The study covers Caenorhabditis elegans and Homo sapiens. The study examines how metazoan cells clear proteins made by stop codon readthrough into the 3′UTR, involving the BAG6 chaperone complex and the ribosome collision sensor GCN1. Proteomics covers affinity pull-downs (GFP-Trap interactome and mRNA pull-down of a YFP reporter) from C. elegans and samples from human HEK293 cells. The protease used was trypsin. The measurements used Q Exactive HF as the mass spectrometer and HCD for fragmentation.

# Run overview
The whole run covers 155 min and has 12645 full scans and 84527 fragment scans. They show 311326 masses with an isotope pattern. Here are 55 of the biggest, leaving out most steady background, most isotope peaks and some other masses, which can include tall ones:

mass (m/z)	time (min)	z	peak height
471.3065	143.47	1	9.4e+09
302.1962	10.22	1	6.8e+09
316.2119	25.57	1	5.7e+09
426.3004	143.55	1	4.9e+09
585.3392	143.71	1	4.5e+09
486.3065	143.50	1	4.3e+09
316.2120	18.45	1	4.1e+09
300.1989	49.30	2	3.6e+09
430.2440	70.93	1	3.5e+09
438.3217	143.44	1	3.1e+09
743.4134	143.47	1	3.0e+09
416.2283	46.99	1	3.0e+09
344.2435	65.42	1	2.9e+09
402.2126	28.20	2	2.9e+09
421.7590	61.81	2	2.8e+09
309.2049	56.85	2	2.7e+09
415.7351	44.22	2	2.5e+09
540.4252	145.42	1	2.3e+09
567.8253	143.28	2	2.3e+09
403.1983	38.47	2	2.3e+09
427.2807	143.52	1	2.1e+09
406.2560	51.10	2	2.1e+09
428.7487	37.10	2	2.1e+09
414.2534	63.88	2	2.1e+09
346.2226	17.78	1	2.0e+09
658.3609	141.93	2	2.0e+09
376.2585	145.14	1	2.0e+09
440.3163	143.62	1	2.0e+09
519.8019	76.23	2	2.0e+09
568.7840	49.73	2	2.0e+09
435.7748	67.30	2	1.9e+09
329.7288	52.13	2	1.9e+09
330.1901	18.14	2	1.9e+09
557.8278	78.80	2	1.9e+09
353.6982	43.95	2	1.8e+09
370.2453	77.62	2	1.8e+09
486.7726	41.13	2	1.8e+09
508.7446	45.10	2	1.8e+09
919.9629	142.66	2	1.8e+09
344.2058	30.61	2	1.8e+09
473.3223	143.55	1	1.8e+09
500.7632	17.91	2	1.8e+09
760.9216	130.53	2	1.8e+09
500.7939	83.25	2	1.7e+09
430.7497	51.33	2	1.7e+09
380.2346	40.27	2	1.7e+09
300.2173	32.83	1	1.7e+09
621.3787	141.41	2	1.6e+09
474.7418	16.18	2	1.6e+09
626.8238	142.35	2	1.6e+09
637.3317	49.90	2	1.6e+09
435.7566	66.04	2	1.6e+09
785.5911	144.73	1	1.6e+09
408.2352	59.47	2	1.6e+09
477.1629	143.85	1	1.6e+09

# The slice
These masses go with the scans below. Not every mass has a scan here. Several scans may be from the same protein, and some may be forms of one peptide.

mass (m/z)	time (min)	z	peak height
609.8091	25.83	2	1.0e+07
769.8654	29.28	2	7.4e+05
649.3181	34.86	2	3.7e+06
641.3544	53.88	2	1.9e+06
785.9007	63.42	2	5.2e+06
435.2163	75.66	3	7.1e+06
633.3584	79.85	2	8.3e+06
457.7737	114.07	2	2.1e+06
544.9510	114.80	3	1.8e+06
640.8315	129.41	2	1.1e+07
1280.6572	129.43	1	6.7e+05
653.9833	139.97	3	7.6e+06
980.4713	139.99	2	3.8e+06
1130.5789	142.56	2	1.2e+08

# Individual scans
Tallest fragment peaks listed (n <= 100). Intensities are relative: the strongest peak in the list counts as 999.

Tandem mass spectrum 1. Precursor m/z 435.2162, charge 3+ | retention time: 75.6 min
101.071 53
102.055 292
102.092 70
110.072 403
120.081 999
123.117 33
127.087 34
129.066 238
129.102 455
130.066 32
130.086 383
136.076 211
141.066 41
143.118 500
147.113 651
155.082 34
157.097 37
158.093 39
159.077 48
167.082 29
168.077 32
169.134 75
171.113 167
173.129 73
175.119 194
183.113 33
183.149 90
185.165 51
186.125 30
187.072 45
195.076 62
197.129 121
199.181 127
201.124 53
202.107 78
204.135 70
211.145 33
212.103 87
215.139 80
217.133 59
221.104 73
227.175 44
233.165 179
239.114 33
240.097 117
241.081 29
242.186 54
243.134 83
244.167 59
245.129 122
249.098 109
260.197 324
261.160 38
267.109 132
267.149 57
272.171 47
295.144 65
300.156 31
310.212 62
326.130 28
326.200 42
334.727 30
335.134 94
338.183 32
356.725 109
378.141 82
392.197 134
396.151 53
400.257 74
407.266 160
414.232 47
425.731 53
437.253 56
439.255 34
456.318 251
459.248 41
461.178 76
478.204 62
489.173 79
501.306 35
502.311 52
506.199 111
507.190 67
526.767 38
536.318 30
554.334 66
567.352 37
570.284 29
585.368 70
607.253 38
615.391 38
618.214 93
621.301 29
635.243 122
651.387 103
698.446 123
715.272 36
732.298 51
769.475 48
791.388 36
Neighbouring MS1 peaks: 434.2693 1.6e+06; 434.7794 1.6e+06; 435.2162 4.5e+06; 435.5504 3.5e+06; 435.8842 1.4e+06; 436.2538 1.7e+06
Best hit: EQEHEPFFIK, near certain, 99%
From: Delta(5) fatty acid desaturase fat-4 (fat-4, G5EG11)
Annotation: y1+ +K at 147.11 | y2+ +I at 260.20 | y3+ +F at 407.27 | y3++ at 204.14 | y4+ +F at 554.33 | y5+ +P at 651.39 | y5++ at 326.20 | y7++ +HE at 459.25 | y1-H2O+ at 129.10 | y1-NH3+ at 130.09 | y2-H2O+ at 242.19 | b2-H2O+ at 240.10 | b2-NH3+ at 241.08 | b4-H2O+ at 506.20 | b5-H2O+ at 635.24 | b6-H2O+ at 732.30 | a1+ at 102.06 | EHE-H2O internal at 378.14 | PFF internal at 392.20 | EHE internal at 396.15 | immonium Q at 101.07 | immonium H at 110.07 | immonium F at 120.08

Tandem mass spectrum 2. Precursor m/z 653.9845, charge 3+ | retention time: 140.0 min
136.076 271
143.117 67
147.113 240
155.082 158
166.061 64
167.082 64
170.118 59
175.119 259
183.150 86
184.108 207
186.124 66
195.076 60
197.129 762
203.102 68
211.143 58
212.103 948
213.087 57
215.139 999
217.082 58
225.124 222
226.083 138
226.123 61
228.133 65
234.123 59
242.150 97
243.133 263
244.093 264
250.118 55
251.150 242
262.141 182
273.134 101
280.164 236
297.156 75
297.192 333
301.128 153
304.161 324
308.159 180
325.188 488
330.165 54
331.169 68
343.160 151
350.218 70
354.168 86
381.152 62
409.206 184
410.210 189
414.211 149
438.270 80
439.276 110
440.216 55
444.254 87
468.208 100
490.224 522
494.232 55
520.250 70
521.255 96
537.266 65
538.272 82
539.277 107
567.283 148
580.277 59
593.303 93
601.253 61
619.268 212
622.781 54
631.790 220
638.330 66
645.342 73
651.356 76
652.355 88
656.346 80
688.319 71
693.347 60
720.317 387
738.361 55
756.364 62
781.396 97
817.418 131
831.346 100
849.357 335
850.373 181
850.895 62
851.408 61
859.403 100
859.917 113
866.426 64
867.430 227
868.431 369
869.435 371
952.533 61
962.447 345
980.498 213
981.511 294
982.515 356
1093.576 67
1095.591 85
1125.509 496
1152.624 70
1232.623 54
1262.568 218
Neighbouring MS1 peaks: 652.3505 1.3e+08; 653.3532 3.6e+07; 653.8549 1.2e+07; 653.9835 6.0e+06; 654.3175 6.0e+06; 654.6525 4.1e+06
Best hit: EIENVLHYLETEGEER, near certain, 99%
From: Laminin-like protein lam-2 (lam-2, Q18823)
Annotation: y1+ +R at 175.12 | y2+ +E at 304.16 | y4+ +GE at 490.22 | y5+ +E at 619.27 | y6+ +T at 720.32 | y7+ +E at 849.36 | y8+ +L at 962.45 | y9+ +Y at 1125.51 | y10+ +H at 1262.57 | y10++ at 631.79 | y11++ +L at 688.32 | y14++ +ENV at 859.40 | b2+ +EI at 243.13 | y5-H2O+ at 601.25 | y5-H2O++ at 301.13 | y7-H2O+ at 831.35 | y10-H2O++ at 622.78 | y14-NH3++ at 850.90 | b2-H2O+ at 225.12 | b3-H2O+ at 354.17 | b4-H2O+ at 468.21 | b5-H2O+ at 567.28 | b7-H2O+ at 817.42 | b8-H2O+ at 980.50 | b9-H2O+ at 1093.58 | a2+ at 215.14 | ENV internal at 343.16 | VLH internal at 350.22 | LHY internal at 414.21 | immonium Y at 136.08

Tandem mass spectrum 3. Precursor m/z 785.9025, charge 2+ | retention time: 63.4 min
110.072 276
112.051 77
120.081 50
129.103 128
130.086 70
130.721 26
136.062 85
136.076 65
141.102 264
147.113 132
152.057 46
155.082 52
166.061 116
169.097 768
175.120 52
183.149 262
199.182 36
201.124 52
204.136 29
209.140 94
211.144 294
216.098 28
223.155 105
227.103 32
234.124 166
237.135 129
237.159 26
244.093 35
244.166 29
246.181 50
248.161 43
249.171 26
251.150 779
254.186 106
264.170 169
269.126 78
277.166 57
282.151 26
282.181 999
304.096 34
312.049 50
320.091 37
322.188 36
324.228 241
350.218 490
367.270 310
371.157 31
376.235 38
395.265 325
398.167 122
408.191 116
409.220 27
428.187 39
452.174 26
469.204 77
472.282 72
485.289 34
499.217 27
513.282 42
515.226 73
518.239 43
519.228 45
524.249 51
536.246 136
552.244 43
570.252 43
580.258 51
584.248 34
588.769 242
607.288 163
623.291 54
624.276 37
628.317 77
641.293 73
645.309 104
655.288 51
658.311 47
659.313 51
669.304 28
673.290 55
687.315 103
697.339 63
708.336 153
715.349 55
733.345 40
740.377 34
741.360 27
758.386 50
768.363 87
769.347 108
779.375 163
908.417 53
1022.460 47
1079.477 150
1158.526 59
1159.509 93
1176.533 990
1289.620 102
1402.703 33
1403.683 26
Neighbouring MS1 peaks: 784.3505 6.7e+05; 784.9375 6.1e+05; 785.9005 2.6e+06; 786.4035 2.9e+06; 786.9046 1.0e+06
Best hit: APILPGNEATAQC(cam)TK, near certain, 99%
From: Laminin-like protein lam-2 (lam-2, Q18823)
Annotation: y1+ +K at 147.11 | y2+ +T at 248.16 | y3+ +C(cam) at 408.19 | y4+ +Q at 536.25 | y5+ +A at 607.29 | y6+ +T at 708.34 | y7+ +A at 779.38 | y8+ +E at 908.42 | y9+ +N at 1022.46 | y10+ +G at 1079.48 | y11+ +P at 1176.53 | y11++ at 588.77 | y12+ +L at 1289.62 | y12++ at 645.31 | y13+ +I at 1402.70 | b2+ +AP at 169.10 | b3+ +I at 282.18 | b4+ +L at 395.27 | y1-H2O+ at 129.10 | y1-NH3+ at 130.09 | y4-H2O+ at 518.24 | y4-NH3+ at 519.23 | y11-H2O+ at 1158.53 | y11-NH3+ at 1159.51 | y11-NH3++ at 580.26 | b3-H2O+ at 264.17 | a2+ at 141.10 | a3+ at 254.19 | a4+ at 367.27 | PG internal at 155.08 | PI-CO internal at 183.15 | PI internal at 211.14 | NE-CO internal at 216.10 | NE internal at 244.09 | PGN internal at 269.13 | PIL internal at 324.23 | PGNE internal at 398.17 | PGNEA internal at 469.20 | PGNEAT internal at 570.25

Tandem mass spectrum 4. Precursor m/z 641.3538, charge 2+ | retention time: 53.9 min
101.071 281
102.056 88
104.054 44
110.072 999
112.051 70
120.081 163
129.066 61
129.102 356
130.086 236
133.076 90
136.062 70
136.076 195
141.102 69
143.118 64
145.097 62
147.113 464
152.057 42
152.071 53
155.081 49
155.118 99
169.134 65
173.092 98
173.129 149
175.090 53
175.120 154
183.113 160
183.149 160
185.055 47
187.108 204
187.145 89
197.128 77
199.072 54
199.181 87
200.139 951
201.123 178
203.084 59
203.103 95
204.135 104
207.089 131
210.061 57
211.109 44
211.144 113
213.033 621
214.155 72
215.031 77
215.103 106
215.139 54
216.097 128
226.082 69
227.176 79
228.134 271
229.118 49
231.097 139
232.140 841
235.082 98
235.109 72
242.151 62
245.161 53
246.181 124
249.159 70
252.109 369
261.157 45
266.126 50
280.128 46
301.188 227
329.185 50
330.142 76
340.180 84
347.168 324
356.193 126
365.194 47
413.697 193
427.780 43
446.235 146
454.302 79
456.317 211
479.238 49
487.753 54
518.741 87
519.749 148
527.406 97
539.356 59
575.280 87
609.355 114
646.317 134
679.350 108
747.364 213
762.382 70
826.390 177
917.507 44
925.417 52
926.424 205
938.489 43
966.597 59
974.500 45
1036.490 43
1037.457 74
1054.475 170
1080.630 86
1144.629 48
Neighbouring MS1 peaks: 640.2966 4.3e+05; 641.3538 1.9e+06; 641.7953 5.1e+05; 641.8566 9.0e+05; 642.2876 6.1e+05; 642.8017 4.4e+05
Best hit: HNLNTVM(ox)PLVK, near certain, 99%
From: Delta(5) fatty acid desaturase fat-4 (fat-4, G5EG11)
Annotation: y1+ +K at 147.11 | y2+ +V at 246.18 | y4+ +PL at 456.32 | y8+ at 917.51 | y10+ +NL at 1144.63 | b2+ +HN at 252.11 | b3+ +L at 365.19 | b4+ +N at 479.24 | b6+ +TV at 679.35 | b6++ at 340.18 | b7+ +M(ox) at 826.39 | b7++ at 413.70 | y1-H2O+ at 129.10 | y1-NH3+ at 130.09 | y5-CH4SO+ at 539.36 | y9-CH4SO+ at 966.60 | b2-NH3+ at 235.08 | precursor-CH4SO++ at 609.36 | immonium M at 104.05 | immonium H at 110.07

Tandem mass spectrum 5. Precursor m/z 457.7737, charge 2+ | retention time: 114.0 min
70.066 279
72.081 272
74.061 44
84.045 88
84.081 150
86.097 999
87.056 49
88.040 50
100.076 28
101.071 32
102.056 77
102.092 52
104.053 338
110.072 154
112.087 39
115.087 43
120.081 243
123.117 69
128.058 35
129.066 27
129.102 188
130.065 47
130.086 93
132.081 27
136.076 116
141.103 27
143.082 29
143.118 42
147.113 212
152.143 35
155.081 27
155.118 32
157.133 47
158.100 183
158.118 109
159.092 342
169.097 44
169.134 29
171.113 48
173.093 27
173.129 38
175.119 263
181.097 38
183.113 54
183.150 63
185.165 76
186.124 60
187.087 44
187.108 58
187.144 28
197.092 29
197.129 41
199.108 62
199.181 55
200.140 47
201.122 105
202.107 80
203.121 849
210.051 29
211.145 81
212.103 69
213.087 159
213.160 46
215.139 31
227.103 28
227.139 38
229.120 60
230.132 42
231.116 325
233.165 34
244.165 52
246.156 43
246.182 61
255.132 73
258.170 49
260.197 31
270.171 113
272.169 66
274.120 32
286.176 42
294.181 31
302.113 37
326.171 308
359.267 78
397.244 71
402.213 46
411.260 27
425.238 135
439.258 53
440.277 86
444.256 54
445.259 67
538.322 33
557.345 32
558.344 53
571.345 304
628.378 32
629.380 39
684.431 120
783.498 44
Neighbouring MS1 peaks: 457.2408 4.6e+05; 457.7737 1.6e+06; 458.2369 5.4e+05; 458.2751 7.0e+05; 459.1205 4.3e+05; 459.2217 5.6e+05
Best hit: MVIPDLVK, near certain, 99%
From: Uncharacterized protein (CELE_ZK1053.2, O45994)
Annotation: y1+ +K at 147.11 | y2+ +V at 246.18 | y3+ +L at 359.27 | y5+ +PD at 571.35 | y5++ at 286.18 | y6+ +I at 684.43 | y7+ +V at 783.50 | b2+ +MV at 231.12 | y1-H2O+ at 129.10 | y1-NH3+ at 130.09 | a2+ at 203.12 | IP-CO internal at 183.15 | VI-CO internal at 185.17 | DL-CO internal at 201.12 | IP internal at 211.15 | PD internal at 213.09 | VI internal at 213.16 | DL internal at 229.12 | IPD internal at 326.17 | VIPD internal at 425.24 | IPDL internal at 439.26 | immonium P at 70.07 | immonium V at 72.08 | immonium K-NH3 at 84.08 | immonium L/I at 86.10 | immonium D at 88.04 | immonium M at 104.05

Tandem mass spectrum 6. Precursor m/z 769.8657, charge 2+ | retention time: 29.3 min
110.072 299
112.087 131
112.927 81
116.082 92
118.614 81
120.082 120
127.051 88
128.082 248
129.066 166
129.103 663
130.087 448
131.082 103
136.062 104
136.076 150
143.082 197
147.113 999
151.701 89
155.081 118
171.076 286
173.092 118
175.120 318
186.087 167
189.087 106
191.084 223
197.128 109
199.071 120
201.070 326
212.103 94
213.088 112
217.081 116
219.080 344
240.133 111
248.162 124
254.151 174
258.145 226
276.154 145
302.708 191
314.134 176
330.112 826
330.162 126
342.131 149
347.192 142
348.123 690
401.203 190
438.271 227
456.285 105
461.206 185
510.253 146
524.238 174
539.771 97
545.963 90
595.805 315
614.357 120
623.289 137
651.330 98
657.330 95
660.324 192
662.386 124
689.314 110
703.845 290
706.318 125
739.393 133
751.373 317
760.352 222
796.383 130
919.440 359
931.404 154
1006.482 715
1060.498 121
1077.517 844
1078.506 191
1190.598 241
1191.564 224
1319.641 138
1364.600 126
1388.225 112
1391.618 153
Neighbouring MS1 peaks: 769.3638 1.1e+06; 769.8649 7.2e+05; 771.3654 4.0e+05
Best hit: MSELASGTREEAEK with an M+1 precursor, near certain, 99%
From: Laminin-like protein lam-2 (lam-2, Q18823)
Annotation: y1+ +K at 147.11 | y2+ +E at 276.15 | y3+ +A at 347.19 | y8+ at 919.44 | y9+ +S at 1006.48 | y10+ +A at 1077.52 | y11+ +L at 1190.60 | y11++ at 595.81 | y12+ +E at 1319.64 | y12++ at 660.32 | y13++ +S at 703.85 | b2+ +MS at 219.08 | b3+ +E at 348.12 | b4+ +L at 461.21 | b13+ at 1391.62 | y1-H2O+ at 129.10 | y1-NH3+ at 130.09 | y2-H2O+ at 258.15 | y3-NH3+ at 330.16 | y10-NH3+ at 1060.50 | y12-H2O++ at 651.33 | b2-H2O+ at 201.07 | b3-H2O+ at 330.11 | a2+ at 191.08 | precursor-H2O++ at 760.35 | SE-CO internal at 189.09 | SE-H2O internal at 199.07 | SE internal at 217.08 | SELA internal at 401.20 | immonium R-NH3 at 112.09

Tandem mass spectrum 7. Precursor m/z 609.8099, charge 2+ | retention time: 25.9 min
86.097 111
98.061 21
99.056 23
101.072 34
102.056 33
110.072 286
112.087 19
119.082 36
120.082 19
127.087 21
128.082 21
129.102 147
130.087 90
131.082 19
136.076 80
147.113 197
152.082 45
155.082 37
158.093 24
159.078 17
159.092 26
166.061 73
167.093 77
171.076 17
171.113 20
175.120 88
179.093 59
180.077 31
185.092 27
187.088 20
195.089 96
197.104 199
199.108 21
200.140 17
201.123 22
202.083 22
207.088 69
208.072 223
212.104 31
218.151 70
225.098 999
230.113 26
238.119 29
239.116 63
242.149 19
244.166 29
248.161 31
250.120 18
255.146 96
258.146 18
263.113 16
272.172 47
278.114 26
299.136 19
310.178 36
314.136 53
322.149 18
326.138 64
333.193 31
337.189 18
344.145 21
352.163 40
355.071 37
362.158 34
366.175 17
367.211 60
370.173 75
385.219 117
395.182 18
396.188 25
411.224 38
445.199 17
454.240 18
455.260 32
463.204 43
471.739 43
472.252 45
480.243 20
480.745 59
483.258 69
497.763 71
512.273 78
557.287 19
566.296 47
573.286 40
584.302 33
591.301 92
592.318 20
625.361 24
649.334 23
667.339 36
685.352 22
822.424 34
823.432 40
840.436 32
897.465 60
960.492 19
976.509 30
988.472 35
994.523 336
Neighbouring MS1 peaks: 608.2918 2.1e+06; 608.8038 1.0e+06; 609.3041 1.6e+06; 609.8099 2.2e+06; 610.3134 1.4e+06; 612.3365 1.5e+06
Best hit: SHPGGSAITTYK, near certain, 99%
From: Delta(5) fatty acid desaturase fat-4 (fat-4, G5EG11)
Annotation: y1+ +K at 147.11 | y2+ +Y at 310.18 | y3+ +T at 411.22 | y4+ +T at 512.27 | y5+ +I at 625.36 | y8+ +GSA at 840.44 | y9+ +G at 897.47 | y10+ +P at 994.52 | y10++ at 497.76 | y11++ +H at 566.30 | b2+ +SH at 225.10 | b3+ +P at 322.15 | y1-H2O+ at 129.10 | y1-NH3+ at 130.09 | y8-H2O+ at 822.42 | y8-NH3+ at 823.43 | y10-H2O+ at 976.51 | y11-H2O++ at 557.29 | b2-H2O+ at 207.09 | a2+ at 197.10 | PG-CO internal at 127.09 | SA-CO internal at 131.08 | PG internal at 155.08 | SA internal at 159.08 | GGS internal at 202.08 | PGG internal at 212.10 | PGGS internal at 299.14 | PGGSA internal at 370.17 | PGGSAI internal at 483.26 | immonium L/I at 86.10 | immonium H at 110.07 | immonium Y at 136.08

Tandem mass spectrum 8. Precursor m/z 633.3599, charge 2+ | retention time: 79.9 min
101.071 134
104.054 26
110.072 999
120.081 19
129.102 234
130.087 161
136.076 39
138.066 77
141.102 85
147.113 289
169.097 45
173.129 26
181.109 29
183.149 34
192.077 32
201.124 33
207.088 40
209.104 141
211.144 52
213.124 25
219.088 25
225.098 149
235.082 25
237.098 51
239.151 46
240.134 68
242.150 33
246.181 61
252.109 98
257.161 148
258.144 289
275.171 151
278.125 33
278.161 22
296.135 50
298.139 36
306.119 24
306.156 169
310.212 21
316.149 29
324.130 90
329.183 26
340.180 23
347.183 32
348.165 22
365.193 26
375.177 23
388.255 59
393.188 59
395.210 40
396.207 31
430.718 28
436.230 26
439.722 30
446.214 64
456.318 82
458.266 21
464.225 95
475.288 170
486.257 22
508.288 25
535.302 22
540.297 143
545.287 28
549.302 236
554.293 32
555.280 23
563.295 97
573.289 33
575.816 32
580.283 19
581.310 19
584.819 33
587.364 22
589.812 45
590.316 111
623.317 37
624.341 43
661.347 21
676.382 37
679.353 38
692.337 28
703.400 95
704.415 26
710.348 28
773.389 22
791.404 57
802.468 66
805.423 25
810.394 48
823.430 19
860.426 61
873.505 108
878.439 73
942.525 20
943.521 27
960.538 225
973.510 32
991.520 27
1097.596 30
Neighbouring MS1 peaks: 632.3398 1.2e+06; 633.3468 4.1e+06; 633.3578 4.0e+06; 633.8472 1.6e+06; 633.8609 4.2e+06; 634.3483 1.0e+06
Against scan 4, the neutral mass is about 15.99 Da lighter. The peaks in common include that scan's b2+, b3+, b6+, b6++, y1+, y2+ and y4+. Moved by the same mass: scan 4's b7+ to 810.39.
Best hit: HNLNTVMPLVK, near certain, 99%
From: Delta(5) fatty acid desaturase fat-4 (fat-4, G5EG11)
Annotation: y1+ +K at 147.11 | y2+ +V at 246.18 | y4+ +PL at 456.32 | y5+ +M at 587.36 | b2+ +HN at 252.11 | b3+ +L at 365.19 | b5+ +NT at 580.28 | b6+ +V at 679.35 | b6++ at 340.18 | b7+ +M at 810.39 | y1-H2O+ at 129.10 | y1-NH3+ at 130.09 | b2-NH3+ at 235.08 | b3-H2O+ at 347.18 | b3-NH3+ at 348.17 | b6-H2O+ at 661.35 | PLV internal at 310.21 | LNT internal at 329.18 | immonium M at 104.05 | immonium H at 110.07

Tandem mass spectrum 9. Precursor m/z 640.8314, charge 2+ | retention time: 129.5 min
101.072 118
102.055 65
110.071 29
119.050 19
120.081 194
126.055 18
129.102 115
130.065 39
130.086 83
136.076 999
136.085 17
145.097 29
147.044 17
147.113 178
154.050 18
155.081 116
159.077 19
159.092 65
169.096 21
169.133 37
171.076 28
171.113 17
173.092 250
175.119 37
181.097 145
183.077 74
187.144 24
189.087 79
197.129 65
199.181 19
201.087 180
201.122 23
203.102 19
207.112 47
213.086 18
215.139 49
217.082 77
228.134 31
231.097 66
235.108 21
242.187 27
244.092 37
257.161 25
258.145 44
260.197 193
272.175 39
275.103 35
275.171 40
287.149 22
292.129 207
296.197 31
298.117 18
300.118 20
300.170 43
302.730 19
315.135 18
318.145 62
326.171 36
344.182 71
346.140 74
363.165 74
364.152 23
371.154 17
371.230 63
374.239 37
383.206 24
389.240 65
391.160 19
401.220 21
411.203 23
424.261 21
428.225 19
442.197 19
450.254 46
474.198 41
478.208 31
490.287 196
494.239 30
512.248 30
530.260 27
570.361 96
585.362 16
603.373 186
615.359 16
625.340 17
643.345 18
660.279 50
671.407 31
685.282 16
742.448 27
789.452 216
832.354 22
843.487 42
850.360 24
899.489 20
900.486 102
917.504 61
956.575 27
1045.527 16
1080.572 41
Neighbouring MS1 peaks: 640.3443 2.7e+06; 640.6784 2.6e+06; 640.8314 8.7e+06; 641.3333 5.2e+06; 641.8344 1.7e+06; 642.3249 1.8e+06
Best hit: EAYQWLTELK, near certain, 99%
From: Delta(5) fatty acid desaturase fat-4 (fat-4, G5EG11)
Annotation: y1+ +K at 147.11 | y2+ +L at 260.20 | y3+ +E at 389.24 | y4+ +T at 490.29 | y5+ +L at 603.37 | y6+ +W at 789.45 | y7+ +Q at 917.50 | y8+ +Y at 1080.57 | b2+ +EA at 201.09 | b3+ +Y at 364.15 | y1-H2O+ at 129.10 | y1-NH3+ at 130.09 | y2-H2O+ at 242.19 | y3-H2O+ at 371.23 | y5-H2O+ at 585.36 | y7-NH3+ at 900.49 | y7-H2O++ at 450.25 | b2-H2O+ at 183.08 | b3-H2O+ at 346.14 | b4-H2O+ at 474.20 | b5-H2O+ at 660.28 | a1+ at 102.06 | a2+ at 173.09 | LT-CO internal at 187.14 | LT-H2O internal at 197.13 | TE-CO internal at 203.10 | AY-CO internal at 207.11 | TE-H2O internal at 213.09 | LT internal at 215.14 | TE internal at 231.10 | AY internal at 235.11 | WL-CO internal at 272.18 | YQ internal at 292.13 | WL internal at 300.17 | LTE-H2O internal at 326.17 | LTE internal at 344.18 | AYQ internal at 363.17 | WLT-H2O internal at 383.21 | WLT internal at 401.22 | YQW internal at 478.21 | WLTE internal at 530.26 | immonium Q at 101.07 | immonium Y at 136.08 | immonium W at 159.09

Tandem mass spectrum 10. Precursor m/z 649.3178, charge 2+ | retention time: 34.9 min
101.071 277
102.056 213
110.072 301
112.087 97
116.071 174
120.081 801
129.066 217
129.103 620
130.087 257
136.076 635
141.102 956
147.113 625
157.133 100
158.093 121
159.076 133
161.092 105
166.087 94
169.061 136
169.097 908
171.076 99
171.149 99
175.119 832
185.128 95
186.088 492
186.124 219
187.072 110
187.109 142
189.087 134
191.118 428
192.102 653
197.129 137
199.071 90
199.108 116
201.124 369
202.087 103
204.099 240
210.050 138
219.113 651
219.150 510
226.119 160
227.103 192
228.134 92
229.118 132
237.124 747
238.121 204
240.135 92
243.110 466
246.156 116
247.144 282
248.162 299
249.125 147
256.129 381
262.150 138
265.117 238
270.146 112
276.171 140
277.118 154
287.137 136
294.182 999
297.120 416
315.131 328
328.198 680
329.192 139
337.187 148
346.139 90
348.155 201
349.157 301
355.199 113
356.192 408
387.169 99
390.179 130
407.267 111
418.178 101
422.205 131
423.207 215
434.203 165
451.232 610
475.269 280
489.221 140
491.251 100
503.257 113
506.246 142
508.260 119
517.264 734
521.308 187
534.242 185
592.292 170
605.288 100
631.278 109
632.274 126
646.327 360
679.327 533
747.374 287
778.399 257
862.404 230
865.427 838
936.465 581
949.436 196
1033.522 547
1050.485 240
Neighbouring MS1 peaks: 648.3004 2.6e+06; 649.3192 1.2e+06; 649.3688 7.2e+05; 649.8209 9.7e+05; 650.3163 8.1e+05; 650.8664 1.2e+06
Best hit: YTPASVSTNETK, near certain, 99%
From: Uncharacterized protein (CELE_ZK1053.2, O45994)
Annotation: y1+ +K at 147.11 | y2+ +T at 248.16 | y4+ +NE at 491.25 | y5+ +T at 592.29 | y6+ +S at 679.33 | y7+ +V at 778.40 | y8+ +S at 865.43 | y9+ +A at 936.47 | y10+ +P at 1033.52 | y10++ at 517.26 | b2+ +YT at 265.12 | b10+ at 1050.49 | y1-H2O+ at 129.10 | y1-NH3+ at 130.09 | y10-H2O++ at 508.26 | a2+ at 237.12 | PAS-H2O internal at 238.12 | PAS internal at 256.13 | TPA internal at 270.15 | PASV internal at 355.20 | immonium E at 102.06 | immonium Y at 136.08

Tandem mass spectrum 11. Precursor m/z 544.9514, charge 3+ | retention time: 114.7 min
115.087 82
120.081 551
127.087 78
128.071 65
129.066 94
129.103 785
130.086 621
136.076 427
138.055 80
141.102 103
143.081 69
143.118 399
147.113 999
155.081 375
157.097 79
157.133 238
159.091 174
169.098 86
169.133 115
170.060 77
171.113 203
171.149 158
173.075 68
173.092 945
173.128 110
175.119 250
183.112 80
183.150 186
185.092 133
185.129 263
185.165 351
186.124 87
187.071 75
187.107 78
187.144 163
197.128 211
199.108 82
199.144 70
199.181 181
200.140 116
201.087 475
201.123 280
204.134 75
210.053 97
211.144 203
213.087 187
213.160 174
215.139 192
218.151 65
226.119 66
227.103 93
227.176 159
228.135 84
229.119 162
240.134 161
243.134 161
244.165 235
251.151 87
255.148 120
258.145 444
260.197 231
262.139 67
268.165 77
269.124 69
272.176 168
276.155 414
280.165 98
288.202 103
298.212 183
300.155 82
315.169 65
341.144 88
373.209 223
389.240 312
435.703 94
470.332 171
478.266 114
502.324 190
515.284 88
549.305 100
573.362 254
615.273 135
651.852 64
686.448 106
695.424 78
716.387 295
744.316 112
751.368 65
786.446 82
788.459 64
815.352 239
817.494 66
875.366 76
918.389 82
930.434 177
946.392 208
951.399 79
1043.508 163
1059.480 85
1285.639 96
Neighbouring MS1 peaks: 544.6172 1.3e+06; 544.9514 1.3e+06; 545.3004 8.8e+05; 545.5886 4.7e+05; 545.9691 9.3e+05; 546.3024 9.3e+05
Best hit: AEEEREAMLALLEK with an M+1 precursor, near certain, 99%
From: Uncharacterized protein (CELE_ZK1053.2, O45994)
Annotation: y1+ +K at 147.11 | y2+ +E at 276.16 | y3+ +L at 389.24 | y4+ +L at 502.32 | y5+ +A at 573.36 | y6+ +L at 686.45 | y7+ +M at 817.49 | y11++ at 651.85 | y12++ +E at 716.39 | b2+ +AE at 201.09 | b5+ +EER at 615.27 | b6+ +E at 744.32 | b7+ +A at 815.35 | b8+ +M at 946.39 | b9+ +L at 1059.48 | y1-H2O+ at 129.10 | y1-NH3+ at 130.09 | y2-H2O+ at 258.15 | a2+ at 173.09 | LAL internal at 298.21

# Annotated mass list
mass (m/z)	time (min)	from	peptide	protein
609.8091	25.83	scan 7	SHPGGSAITTYK	fat-4
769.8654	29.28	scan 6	MSELASGTREEAEK with an M+1 precursor	lam-2
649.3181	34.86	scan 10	YTPASVSTNETK	Uncharacterized protein (O45994)
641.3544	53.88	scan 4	HNLNTVM(ox)PLVK	fat-4
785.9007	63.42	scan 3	APILPGNEATAQC(cam)TK	lam-2
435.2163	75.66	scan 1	EQEHEPFFIK	fat-4
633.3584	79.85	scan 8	HNLNTVMPLVK	fat-4
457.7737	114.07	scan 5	MVIPDLVK	Uncharacterized protein (O45994)
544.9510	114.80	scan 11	AEEEREAMLALLEK with an M+1 precursor	Uncharacterized protein (O45994)
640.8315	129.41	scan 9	EAYQWLTELK	fat-4
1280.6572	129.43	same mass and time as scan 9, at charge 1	EAYQWLTELK	fat-4
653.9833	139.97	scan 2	EIENVLHYLETEGEER	lam-2
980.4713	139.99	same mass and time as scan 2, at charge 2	EIENVLHYLETEGEER	lam-2
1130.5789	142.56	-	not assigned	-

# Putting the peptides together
- Scans 1, 4, 7, 8 and 9: 4 peptides of Delta(5) fatty acid desaturase fat-4 (fat-4, G5EG11). These scans cover residues 5-14, 29-40, 57-66 and 396-406 of its 447 residues.
- Scans 2, 3 and 6: 3 peptides of Laminin-like protein lam-2 (lam-2, Q18823). These scans cover residues 194-208, 1162-1177 and 1195-1208 of its 1633 residues.
- Scans 5, 10 and 11: 3 peptides of Uncharacterized protein (CELE_ZK1053.2, O45994). These scans cover residues 190-197, 426-439 and 473-484 of its 536 residues.